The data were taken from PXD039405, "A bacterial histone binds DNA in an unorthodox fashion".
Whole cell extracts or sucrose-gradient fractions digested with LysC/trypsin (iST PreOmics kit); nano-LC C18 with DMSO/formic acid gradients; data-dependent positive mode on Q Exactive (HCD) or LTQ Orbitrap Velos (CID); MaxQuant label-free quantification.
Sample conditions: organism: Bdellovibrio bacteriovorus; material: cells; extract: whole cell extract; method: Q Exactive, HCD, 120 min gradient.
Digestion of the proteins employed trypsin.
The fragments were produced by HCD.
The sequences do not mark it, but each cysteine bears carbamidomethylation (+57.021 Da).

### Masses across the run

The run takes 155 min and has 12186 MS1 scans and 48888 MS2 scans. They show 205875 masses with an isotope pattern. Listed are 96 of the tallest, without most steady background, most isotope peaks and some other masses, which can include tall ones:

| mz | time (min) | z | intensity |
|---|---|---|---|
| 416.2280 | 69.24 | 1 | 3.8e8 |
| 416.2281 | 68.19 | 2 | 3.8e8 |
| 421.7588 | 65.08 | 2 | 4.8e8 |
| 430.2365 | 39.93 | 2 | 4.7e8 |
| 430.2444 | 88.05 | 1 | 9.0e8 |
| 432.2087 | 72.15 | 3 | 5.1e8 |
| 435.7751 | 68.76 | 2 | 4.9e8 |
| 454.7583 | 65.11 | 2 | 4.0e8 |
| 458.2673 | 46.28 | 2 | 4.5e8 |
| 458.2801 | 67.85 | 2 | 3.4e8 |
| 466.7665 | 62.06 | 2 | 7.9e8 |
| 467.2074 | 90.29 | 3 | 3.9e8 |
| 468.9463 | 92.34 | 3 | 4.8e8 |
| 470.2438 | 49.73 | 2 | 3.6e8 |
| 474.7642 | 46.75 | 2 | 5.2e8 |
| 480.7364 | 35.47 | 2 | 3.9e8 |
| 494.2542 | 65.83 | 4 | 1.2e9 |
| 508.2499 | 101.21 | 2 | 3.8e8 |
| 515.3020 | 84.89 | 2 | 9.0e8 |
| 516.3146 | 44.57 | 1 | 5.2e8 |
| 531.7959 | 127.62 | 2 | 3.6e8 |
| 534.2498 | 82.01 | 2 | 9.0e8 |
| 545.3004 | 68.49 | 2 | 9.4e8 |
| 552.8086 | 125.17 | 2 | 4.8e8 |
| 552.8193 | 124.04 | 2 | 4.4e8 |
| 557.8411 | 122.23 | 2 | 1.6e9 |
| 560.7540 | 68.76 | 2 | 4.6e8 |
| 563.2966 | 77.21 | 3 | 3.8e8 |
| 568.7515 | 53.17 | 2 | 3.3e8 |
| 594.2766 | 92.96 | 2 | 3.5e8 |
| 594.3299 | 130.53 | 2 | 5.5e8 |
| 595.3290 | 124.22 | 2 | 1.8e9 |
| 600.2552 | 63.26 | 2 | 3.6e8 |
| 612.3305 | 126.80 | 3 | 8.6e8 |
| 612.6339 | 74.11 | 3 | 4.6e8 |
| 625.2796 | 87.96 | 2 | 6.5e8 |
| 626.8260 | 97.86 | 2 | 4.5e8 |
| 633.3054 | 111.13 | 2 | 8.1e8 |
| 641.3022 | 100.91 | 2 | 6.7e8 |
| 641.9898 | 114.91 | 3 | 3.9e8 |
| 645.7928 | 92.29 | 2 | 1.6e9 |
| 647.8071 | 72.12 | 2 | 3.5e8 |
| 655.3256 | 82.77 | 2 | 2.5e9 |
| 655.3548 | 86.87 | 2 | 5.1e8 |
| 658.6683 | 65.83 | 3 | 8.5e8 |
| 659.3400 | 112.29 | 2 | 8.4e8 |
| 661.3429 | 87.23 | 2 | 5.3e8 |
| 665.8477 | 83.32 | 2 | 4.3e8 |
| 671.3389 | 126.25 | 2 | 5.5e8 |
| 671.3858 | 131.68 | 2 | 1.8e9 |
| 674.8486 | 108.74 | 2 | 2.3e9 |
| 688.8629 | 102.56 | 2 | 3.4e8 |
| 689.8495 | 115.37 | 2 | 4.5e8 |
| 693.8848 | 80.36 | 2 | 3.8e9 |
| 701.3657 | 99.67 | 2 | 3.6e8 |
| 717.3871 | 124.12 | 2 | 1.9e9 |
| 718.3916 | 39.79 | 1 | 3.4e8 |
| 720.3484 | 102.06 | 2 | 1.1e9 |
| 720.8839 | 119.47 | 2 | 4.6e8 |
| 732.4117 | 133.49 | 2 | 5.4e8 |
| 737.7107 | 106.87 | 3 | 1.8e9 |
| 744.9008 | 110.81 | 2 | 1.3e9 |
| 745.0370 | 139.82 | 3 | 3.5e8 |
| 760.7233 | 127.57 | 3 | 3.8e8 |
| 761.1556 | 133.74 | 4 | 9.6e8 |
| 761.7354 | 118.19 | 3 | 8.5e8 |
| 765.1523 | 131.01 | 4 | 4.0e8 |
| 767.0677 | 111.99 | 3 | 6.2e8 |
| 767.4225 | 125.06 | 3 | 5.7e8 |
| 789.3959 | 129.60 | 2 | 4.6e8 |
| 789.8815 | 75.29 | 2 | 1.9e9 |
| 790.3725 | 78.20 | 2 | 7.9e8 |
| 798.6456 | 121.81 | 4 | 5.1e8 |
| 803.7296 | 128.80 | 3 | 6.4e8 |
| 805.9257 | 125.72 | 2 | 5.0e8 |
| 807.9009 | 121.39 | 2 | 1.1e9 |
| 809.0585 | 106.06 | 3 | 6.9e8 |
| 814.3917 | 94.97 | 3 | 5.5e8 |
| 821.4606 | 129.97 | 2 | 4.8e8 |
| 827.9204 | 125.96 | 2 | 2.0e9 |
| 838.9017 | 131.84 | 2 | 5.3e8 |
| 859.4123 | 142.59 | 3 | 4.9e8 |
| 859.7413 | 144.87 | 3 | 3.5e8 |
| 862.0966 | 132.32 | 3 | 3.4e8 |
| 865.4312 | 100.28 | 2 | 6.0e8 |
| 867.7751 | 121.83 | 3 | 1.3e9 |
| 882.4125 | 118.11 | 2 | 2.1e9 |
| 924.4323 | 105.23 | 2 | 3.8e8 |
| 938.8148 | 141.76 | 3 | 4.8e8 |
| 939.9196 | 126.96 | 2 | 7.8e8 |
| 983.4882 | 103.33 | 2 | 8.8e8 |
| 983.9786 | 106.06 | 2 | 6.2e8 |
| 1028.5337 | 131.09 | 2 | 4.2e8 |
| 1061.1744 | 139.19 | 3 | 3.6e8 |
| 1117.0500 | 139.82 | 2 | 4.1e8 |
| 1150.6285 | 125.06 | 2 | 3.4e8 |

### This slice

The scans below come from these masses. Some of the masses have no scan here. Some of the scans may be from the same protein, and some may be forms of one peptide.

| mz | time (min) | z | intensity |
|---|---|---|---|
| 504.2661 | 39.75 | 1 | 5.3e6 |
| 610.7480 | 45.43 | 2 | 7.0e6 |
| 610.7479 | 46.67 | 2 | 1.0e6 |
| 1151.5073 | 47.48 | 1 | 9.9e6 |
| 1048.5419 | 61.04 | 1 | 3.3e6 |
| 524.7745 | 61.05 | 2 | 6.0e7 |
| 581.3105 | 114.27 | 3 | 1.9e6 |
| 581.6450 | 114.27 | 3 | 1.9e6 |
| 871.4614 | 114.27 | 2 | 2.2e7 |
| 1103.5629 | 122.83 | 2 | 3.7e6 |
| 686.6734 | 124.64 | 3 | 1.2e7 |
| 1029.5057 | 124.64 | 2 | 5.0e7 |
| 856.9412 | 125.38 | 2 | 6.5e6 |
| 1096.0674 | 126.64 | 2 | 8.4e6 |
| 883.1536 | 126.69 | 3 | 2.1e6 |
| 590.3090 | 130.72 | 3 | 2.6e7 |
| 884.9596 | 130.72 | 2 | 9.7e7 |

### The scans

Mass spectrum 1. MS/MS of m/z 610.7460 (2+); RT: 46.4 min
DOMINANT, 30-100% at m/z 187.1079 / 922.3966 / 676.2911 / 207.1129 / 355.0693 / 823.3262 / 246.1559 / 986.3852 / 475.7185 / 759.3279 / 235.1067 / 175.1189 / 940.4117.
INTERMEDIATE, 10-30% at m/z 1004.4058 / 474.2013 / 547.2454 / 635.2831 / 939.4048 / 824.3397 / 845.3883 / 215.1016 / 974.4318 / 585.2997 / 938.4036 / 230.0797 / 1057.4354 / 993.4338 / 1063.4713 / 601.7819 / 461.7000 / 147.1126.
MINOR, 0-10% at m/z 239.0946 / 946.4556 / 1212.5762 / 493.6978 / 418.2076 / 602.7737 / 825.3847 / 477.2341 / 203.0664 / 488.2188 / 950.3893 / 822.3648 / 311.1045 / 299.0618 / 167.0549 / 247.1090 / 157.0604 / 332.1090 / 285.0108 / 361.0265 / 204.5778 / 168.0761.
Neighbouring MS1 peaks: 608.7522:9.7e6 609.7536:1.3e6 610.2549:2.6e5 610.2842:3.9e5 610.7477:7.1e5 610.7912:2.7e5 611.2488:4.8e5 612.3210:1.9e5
Fragment annotation: 676.29: y5; 207.11: a2; 823.33: y6; 986.39: y7; 759.33: y6-64; 235.11: b2; 175.12: y1; 547.25: y4; 1057.44: y8; 993.43: y8-64; 461.70: y7-64^2; 493.70: y7^2; 418.21: y3
Sequence: YAYM[Oxidation]EENER [firm, 99%]
Protein: DNA-directed RNA polymerase subunit beta' (rpoC, Q6MJ10)
Another precursor seems to contribute: RIEADMEEAR, 2+, precursor 610.29. Ions: 246.16: y2; 585.30: b5; 635.28: y5; 950.39: y8; 1063.47: y9

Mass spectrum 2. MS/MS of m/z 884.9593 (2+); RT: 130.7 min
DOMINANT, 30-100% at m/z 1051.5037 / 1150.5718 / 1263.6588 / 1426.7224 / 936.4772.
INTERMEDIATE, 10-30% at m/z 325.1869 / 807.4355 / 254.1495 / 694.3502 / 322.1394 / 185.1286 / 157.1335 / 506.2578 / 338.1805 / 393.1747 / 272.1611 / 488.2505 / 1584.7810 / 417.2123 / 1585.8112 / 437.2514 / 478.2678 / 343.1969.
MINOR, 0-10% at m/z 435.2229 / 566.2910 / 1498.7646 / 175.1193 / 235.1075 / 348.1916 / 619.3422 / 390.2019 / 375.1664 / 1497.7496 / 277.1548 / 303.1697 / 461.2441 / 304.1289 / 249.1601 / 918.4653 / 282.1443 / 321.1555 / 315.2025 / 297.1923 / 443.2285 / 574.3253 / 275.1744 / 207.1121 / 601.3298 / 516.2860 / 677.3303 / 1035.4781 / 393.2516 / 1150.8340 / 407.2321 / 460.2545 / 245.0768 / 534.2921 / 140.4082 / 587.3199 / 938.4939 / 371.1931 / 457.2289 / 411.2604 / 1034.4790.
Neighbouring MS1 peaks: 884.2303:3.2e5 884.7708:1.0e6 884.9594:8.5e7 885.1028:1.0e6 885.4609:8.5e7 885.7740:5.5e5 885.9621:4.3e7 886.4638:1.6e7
Fragment annotation: 1051.50: y8; 1150.57: y9; 1263.66: y10; 1426.72: y11; 936.48: y7; 325.19: b4-18; 807.44: y6; 254.15: b3-18; 694.35: y5; 322.14: int(SAY); 185.13: b2; 157.13: a2; 506.26: b5; 338.18: y2; 272.16: b3; 488.25: b5-18; 1584.78: y13; 437.25: y3; 478.27: a5; 343.20: b4; 435.22: int(LSAY); 566.29: y4; 1498.76: y12 isotope; 175.12: y1; 235.11: int(AY); 348.19: int(AYL); 619.34: b6; 1497.75: y12; 277.15: int(YL); 304.13: int(SAY-18); 249.16: int(YL-28); 918.47: y7-18; 321.16: y2-17; 315.20: a4; 207.11: int(AY-28); 601.33: b6-18; 677.33: y5-17; 1035.48: y8-17 isotope; 245.08: int(DE); 371.19: int(EIQ); 457.23: int(LVDE); 1034.48: y8-17
Sequence: ALSAYLVDEIQEVYR [firm, 99%]
Protein: DNA-directed RNA polymerase subunit beta' (rpoC, Q6MJ10)

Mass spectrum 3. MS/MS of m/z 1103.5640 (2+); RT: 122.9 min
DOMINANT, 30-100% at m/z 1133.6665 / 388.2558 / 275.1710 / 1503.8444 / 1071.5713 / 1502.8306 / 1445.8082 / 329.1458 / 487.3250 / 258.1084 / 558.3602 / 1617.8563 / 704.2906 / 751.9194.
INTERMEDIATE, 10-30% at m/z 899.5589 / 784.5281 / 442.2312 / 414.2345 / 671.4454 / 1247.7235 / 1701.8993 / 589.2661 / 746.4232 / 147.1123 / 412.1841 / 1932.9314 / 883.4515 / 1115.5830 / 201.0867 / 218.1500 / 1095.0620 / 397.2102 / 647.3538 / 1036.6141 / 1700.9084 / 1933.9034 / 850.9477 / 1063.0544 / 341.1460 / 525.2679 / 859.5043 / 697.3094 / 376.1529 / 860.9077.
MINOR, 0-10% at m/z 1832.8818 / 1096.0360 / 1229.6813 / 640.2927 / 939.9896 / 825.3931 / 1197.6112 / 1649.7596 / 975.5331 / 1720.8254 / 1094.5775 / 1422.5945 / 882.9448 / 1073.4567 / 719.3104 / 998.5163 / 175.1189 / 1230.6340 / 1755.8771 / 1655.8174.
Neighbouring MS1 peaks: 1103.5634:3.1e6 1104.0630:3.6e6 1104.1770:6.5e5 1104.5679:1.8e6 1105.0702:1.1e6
Fragment annotation: 1133.67: y11; 388.26: y4; 275.17: y3; 1503.84: y15 isotope; 1502.83: y15; 1445.81: y14; 329.15: b4; 487.33: y5; 258.11: b3; 558.36: y6; 1617.86: y16; 704.29: b7; 751.92: y15^2; 899.56: y9; 784.53: y8; 442.23: b5; 414.23: a5; 671.45: y7; 589.27: b6; 147.11: y1; 201.09: int(EA); 218.15: y2; 647.35: int(PHDILA); 1036.61: y10; 850.95: y17-64^2; 525.27: b6-64; 376.15: int(LM[Oxidation]D); 640.29: b7-64; 1422.59: b14; 882.94: y17^2; 1073.46: b11
Sequence: AGEALM[Oxidation]DGPTNPHDILAVLGAK [firm, 99%]
Protein: DNA-directed RNA polymerase subunit beta' (rpoC, Q6MJ10)

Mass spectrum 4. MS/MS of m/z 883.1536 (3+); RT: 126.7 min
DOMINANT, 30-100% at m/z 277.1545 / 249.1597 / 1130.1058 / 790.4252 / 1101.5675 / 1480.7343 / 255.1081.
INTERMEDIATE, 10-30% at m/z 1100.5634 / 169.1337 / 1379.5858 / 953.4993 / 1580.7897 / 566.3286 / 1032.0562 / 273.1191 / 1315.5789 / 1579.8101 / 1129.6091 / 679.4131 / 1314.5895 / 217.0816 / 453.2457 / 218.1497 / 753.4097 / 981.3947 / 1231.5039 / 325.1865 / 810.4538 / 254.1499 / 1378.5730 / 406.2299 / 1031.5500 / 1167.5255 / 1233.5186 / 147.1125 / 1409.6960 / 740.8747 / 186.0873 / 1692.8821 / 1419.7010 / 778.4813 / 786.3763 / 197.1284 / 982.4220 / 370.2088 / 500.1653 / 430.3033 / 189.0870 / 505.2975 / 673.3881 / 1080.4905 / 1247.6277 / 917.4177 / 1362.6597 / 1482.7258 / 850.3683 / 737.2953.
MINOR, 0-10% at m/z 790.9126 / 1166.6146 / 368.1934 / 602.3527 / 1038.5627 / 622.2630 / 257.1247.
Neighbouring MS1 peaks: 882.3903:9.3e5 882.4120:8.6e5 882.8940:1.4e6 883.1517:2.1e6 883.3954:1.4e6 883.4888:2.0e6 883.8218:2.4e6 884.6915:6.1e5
Fragment annotation: 277.15: b2; 249.16: a2; 1130.11: y22^2 isotope; 1480.73: y14; 1100.56: b21-18^2; 566.33: int(PVGAQL); 1032.06: y20^2 isotope; 1579.81: y15; 1129.61: y22^2; 453.25: int(PVGAQ); 218.15: y2; 753.41: y22^3; 325.19: int(PVGA); 810.45: y8; 254.15: int(PVG); 1031.55: y20^2; 147.11: y1; 1409.70: y13; 740.87: y14^2; 1692.88: y16; 370.21: int(GAQL); 430.30: y4; 673.39: y7; 1166.61: y11; 602.35: y6; 1038.56: y10; 257.12: int(GAQ)
Sequence: YLIPVGAQLLVADQQEVHAGDVIAK [firm, 99%]
Protein: DNA-directed RNA polymerase subunit beta' (rpoC, Q6MJ10)

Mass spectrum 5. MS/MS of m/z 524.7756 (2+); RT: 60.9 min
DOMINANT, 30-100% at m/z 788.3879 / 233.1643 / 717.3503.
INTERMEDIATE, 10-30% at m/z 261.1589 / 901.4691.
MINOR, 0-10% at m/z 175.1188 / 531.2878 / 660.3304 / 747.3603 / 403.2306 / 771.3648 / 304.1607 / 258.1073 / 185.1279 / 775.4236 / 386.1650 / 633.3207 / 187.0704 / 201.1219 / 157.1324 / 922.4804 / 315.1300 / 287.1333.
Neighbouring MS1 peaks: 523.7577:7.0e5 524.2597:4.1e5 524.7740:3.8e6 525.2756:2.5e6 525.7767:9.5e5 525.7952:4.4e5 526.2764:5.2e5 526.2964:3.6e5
Fragment annotation: 788.39: y7; 233.16: a2; 717.35: y6; 261.16: b2; 901.47: y8; 175.12: y1; 531.29: y4; 660.33: y5; 403.23: y3; 771.36: y7-17; 304.16: y2; 258.11: int(EQ); 185.13: int(LA); 386.17: int(AGEQ); 187.07: int(GE); 157.13: int(LA-28); 315.13: int(GEQ); 287.13: y2-17
Sequence: FLAGEQVER [firm, 99%]
Protein: DNA-directed RNA polymerase subunit beta' (rpoC, Q6MJ10)

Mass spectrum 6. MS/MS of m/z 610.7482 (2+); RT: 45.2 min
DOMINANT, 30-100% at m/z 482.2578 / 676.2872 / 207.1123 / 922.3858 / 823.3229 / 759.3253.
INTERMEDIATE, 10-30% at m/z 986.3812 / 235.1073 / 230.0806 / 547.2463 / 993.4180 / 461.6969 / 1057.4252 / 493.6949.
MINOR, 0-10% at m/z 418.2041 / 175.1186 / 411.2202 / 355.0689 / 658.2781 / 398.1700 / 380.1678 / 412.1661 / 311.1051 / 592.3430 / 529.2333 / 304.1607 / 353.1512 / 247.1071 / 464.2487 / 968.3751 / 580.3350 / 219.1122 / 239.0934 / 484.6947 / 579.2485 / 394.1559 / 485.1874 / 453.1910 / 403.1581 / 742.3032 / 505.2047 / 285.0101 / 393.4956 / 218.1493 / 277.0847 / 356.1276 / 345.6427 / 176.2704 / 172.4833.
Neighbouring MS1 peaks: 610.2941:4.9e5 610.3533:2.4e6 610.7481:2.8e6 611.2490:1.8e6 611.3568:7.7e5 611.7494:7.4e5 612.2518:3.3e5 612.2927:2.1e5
Same precursor as scan 1. Shared peaks include scan 1's y1, y3, y4, y5, y6, y7, y7^2 and y8.
Fragment annotation: 676.29: y5; 207.11: a2; 922.39: y7-64; 823.32: y6; 759.33: y6-64; 986.38: y7; 235.11: b2; 547.25: y4; 461.70: y7-64^2; 1057.43: y8; 493.69: y7^2; 418.20: y3; 175.12: y1; 658.28: y5-18; 398.17: b3; 380.17: y6-64^2; 412.17: y6^2; 311.11: int(YM[Oxidation]); 529.23: y4-18; 304.16: y2; 968.38: y7-18; 484.69: y7-18^2; 485.19: y7-17^2; 403.16: y6-18^2; 277.08: int(M[Oxidation]E)
Sequence: YAYM[Oxidation]EENER [firm, 99%]
Protein: DNA-directed RNA polymerase subunit beta' (rpoC, Q6MJ10)

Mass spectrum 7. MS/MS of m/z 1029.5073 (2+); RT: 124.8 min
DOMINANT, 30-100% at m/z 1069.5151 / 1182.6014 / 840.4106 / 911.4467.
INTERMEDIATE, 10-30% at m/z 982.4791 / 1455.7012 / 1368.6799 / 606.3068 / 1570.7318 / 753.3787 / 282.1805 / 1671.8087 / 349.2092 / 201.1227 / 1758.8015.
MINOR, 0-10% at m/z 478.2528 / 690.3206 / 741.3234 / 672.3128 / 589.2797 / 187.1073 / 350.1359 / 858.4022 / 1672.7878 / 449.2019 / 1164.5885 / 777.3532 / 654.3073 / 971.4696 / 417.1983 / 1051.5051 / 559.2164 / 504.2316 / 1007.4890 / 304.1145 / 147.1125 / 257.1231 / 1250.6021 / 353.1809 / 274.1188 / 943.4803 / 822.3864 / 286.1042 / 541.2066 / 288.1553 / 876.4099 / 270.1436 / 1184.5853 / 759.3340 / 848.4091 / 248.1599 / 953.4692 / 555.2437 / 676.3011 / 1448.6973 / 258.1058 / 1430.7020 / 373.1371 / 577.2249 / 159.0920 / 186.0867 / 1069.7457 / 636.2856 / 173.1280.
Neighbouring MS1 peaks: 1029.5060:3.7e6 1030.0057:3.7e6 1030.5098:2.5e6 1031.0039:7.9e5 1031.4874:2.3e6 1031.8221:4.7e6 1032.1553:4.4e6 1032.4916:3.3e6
Fragment annotation: 1069.52: y10; 1182.60: y11; 840.41: y7; 911.45: y8; 982.48: y9; 1455.70: y13; 1368.68: y12; 606.31: y5; 1570.73: y14; 753.38: y6; 282.18: b3-18; 349.21: y3; 201.12: int(SL); 1758.80: y16; 478.25: y4; 690.32: b7; 672.31: b7-18; 589.28: y5-17; 187.11: b2; 858.40: b8-18; 1164.59: y11-18; 777.35: y14-17^2; 971.47: b9-18; 417.20: int(LSTD); 1051.51: y10-18; 304.11: int(STD); 147.11: y1; 274.12: int(SW); 286.10: int(STD-18); 288.16: int(SLS); 876.41: b8; 270.14: int(SLS-18); 848.41: a8; 248.16: y2; 258.11: int(QE); 159.09: imm(W); 173.13: int(SL-28)
Sequence: VSLSTDSWISAASFQETTK [firm, 99%]
Protein: DNA-directed RNA polymerase subunit beta' (rpoC, Q6MJ10)

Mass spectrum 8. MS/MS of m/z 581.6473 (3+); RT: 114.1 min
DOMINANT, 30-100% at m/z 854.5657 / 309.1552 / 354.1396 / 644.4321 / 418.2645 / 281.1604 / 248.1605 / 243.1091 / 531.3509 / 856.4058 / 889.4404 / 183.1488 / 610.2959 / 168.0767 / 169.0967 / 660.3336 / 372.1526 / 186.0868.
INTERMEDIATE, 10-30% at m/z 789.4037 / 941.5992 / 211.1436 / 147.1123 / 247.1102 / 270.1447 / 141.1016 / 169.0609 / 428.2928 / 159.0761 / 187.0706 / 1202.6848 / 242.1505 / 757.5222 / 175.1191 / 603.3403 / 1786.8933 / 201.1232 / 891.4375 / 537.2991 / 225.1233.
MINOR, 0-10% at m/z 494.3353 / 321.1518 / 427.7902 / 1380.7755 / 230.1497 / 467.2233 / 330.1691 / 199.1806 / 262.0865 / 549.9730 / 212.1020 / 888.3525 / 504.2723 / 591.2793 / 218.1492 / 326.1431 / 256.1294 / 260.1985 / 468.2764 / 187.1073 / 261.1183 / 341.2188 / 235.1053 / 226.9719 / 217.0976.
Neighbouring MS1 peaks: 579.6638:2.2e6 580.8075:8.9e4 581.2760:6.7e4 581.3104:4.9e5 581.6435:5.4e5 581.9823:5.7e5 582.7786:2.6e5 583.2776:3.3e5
Fragment annotation: 854.57: y8; 354.14: b4-18; 644.43: y6; 418.26: y4; 248.16: y2; 243.11: int(GGQ); 531.35: y5; 183.15: int(PL-28); 169.10: int(PA); 372.15: b4; 186.09: int(GQ); 941.60: y9; 211.14: int(PL); 147.11: y1; 270.14: int(PAT); 141.10: int(PA-28); 169.06: b2-18; 428.29: y8^2 isotope; 159.08: a2; 187.07: b2; 1202.68: y11; 757.52: y7; 201.12: y4-17^2; 494.34: int(PLLLG); 427.79: y8^2; 230.15: y2-18; 262.09: int(TC); 888.35: b9
Sequence: EGGQPATCSPLLLGITK picked at isotope +1 [firm, 99%]
Protein: DNA-directed RNA polymerase subunit beta' (rpoC, Q6MJ10)

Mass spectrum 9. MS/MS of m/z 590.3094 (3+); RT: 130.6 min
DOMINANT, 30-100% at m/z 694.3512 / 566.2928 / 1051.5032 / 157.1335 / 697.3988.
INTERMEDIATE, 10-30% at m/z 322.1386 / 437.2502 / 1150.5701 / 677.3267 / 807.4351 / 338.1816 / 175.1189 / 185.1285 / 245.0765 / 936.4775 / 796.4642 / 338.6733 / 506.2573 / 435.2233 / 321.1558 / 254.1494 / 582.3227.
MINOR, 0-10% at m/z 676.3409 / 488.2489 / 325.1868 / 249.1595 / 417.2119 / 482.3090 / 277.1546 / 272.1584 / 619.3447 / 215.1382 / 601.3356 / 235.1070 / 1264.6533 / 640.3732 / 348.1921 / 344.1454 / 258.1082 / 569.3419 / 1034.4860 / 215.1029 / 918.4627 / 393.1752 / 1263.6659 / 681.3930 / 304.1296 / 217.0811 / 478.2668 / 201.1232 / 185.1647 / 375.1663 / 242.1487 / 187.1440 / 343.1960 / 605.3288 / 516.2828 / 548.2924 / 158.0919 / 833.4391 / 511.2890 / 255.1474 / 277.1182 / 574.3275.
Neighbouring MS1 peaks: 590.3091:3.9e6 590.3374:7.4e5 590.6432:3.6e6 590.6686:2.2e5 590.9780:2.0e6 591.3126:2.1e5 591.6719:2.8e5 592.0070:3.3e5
The same neutral mass as scan 2, in a different charge state and at about the same time. Recurring here: that scan's y3, y4, y5, y6, y7, y8, y9 and y10.
Fragment annotation: 694.35: y5; 566.29: y4; 1051.50: y8; 157.13: a2; 322.14: int(SAY); 437.25: y3; 1150.57: y9; 677.33: y5-17; 807.44: y6; 338.18: y2; 175.12: y1; 185.13: b2; 245.08: int(DE); 936.48: y7; 338.67: y5-18^2; 506.26: b5; 435.22: int(LSAY); 321.16: y2-17; 254.15: b3-18; 676.34: y5-18; 488.25: b5-18; 325.19: b4-18; 249.16: int(YL-28); 277.15: int(YL); 272.16: b3; 619.34: b6; 601.34: b6-18; 235.11: int(AY); 348.19: int(AYL); 344.15: int(VDE); 258.11: int(QE); 1034.49: y8-17; 215.10: int(VD); 918.46: y7-18; 1263.67: y10; 304.13: int(SAY-18); 217.08: int(DE-28); 478.27: a5; 201.12: int(LS); 242.15: int(IQ); 343.20: b4; 158.09: y1-17; 833.44: b8
Sequence: ALSAYLVDEIQEVYR [firm, 99%]
Protein: DNA-directed RNA polymerase subunit beta' (rpoC, Q6MJ10)

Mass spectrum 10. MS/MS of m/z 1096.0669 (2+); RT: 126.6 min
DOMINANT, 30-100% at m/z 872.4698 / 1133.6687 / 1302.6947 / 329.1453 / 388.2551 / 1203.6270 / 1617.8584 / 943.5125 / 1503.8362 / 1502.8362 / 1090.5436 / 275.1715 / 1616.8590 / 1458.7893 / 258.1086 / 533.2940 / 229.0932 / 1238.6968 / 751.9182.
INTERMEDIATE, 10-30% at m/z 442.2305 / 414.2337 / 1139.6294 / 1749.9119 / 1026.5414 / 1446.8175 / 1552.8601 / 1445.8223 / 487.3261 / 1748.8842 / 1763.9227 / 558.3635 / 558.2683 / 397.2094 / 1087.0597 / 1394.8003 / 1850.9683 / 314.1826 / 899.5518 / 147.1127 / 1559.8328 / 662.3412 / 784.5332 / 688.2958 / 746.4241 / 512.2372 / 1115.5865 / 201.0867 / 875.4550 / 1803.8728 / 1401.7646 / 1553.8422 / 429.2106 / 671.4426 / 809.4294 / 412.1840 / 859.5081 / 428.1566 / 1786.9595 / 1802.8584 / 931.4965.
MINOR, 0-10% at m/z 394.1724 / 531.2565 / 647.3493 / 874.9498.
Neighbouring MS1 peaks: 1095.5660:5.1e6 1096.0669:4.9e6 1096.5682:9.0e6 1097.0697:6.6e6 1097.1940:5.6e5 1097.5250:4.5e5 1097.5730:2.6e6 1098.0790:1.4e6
Fragment annotation: 1133.67: y11; 329.15: b4; 388.26: y4; 1617.86: y16; 1503.84: y15 isotope; 1502.84: y15; 275.17: y3; 258.11: b3; 751.92: y15^2; 442.23: b5; 414.23: a5; 1446.82: y14 isotope; 1445.82: y14; 487.33: y5; 1748.88: y17; 558.36: y6; 1087.06: precursor-17^2; 899.55: y9; 147.11: y1; 784.53: y8; 688.30: b7; 875.46: y17^2 isotope; 1803.87: b18 isotope; 671.44: y7; 809.43: y16^2; 1802.86: b18; 931.50: y18^2; 647.35: int(PHDILA); 874.95: y17^2
Sequence: AGEALMDGPTNPHDILAVLGAK picked at isotope +1 [firm, 99%]
Protein: DNA-directed RNA polymerase subunit beta' (rpoC, Q6MJ10)

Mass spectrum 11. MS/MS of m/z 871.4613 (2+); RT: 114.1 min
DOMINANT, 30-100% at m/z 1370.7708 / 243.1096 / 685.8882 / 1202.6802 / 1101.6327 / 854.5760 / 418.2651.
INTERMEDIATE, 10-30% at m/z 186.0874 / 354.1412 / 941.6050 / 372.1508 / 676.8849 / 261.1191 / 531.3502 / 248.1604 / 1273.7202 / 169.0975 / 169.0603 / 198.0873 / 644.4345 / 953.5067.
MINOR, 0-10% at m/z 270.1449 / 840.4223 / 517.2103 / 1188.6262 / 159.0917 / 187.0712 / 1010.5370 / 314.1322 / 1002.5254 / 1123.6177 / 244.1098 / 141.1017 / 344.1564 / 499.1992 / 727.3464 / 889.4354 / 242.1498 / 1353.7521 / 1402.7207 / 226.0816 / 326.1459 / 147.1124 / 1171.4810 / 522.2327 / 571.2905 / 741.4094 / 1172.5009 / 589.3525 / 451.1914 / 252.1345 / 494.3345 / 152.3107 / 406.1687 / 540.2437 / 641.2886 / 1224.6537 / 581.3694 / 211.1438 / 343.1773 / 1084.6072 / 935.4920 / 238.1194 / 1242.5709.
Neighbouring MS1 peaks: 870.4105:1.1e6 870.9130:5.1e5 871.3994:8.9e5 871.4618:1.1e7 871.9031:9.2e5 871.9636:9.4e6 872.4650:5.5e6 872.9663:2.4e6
Fragment annotation: 1370.77: y13; 243.11: int(GGQ); 685.89: y13^2; 1202.68: y11; 1101.63: y10; 854.58: y8; 418.27: y4; 186.09: int(GQ); 354.14: b4-18; 941.61: y9; 372.15: b4; 676.88: y13-18^2; 531.35: y5; 248.16: y2; 1273.72: y12; 169.10: int(PA); 169.06: b2-18; 644.43: y6; 270.14: int(PAT); 517.21: int(PATCS); 187.07: b2; 141.10: int(PA-28); 344.16: a4; 1353.75: y13-17; 226.08: b3-18; 147.11: y1; 522.23: b6-18; 741.41: y14-17^2; 451.19: b5-18; 252.13: int(PAT-18); 494.33: int(PLLLG); 540.24: b6; 641.29: b7; 211.14: int(PL); 1084.61: y10-17
Sequence: EGGQPATCSPLLLGITK [firm, 99%]
Protein: DNA-directed RNA polymerase subunit beta' (rpoC, Q6MJ10)

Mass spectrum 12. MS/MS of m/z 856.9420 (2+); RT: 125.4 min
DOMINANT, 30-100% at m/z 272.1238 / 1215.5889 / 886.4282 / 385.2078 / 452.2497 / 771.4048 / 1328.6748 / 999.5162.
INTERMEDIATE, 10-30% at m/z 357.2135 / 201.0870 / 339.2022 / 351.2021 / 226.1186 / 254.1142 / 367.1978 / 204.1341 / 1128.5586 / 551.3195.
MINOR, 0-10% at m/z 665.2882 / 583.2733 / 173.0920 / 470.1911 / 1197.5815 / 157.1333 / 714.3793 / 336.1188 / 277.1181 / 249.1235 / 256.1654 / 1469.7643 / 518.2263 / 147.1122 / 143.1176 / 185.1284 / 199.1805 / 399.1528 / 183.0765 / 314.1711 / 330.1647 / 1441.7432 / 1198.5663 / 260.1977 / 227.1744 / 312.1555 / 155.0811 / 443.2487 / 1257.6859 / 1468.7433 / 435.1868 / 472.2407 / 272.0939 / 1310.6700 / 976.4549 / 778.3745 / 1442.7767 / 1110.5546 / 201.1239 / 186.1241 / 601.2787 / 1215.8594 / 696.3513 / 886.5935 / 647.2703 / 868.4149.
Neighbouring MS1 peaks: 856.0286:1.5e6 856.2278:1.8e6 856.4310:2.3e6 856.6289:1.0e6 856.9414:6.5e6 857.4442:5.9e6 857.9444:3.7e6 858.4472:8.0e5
Fragment annotation: 272.12: b3; 1215.59: y11; 886.43: y8; 385.21: b4; 452.25: y4; 771.40: y7; 1328.67: y12; 357.21: a4; 201.09: b2; 351.20: y3; 254.11: b3-18; 367.20: b4-18; 204.13: y2; 1128.56: y10; 551.32: y5; 173.09: a2; 1197.58: y11-18; 157.13: int(AI-28); 336.12: int(DGY); 249.12: int(TF); 256.17: int(AAI); 147.11: y1; 185.13: int(AI); 199.18: int(II-28); 183.08: b2-18; 330.16: int(ISE); 1441.74: y13; 1198.57: y11-17; 227.17: int(II); 312.16: int(ISE-18); 443.25: int(IISE); 435.19: int(DGYV); 1310.67: y12-18; 1110.55: y10-18; 201.12: int(IS); 186.12: y2-18; 696.35: b7-18; 868.41: y8-18
Sequence: EAAIISEIDGYVTFGK [firm, 99%]
Protein: DNA-directed RNA polymerase subunit beta' (rpoC, Q6MJ10)

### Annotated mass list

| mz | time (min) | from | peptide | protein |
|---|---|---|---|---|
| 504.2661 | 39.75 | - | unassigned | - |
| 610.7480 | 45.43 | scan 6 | YAYM[Oxidation]EENER | rpoC |
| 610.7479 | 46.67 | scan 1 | YAYM[Oxidation]EENER | rpoC |
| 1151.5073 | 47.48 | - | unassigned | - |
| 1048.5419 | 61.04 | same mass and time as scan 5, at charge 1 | FLAGEQVER | rpoC |
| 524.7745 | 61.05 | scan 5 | FLAGEQVER | rpoC |
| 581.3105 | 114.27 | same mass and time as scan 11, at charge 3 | EGGQPATCSPLLLGITK | rpoC |
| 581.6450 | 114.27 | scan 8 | EGGQPATCSPLLLGITK picked at isotope +1 | rpoC |
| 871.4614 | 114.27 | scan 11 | EGGQPATCSPLLLGITK | rpoC |
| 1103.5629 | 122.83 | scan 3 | AGEALM[Oxidation]DGPTNPHDILAVLGAK | rpoC |
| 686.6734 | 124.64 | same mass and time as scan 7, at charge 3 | VSLSTDSWISAASFQETTK | rpoC |
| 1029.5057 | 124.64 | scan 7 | VSLSTDSWISAASFQETTK | rpoC |
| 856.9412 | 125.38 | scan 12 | EAAIISEIDGYVTFGK | rpoC |
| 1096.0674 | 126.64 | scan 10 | AGEALMDGPTNPHDILAVLGAK picked at isotope +1 | rpoC |
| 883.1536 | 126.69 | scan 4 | YLIPVGAQLLVADQQEVHAGDVIAK | rpoC |
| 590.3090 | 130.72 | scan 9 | ALSAYLVDEIQEVYR | rpoC |
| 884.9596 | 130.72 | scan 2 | ALSAYLVDEIQEVYR | rpoC |

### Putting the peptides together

- Scans 1, 2, 3, 4, 5, 6, 7, 8, 9, 10, 11 and 12: 8 peptides of DNA-directed RNA polymerase subunit beta' (rpoC, Q6MJ10). These scans cover residues 1080-1104, 1133-1148, 1186-1222, 1254-1271 and 1275-1310 of its 1375 residues.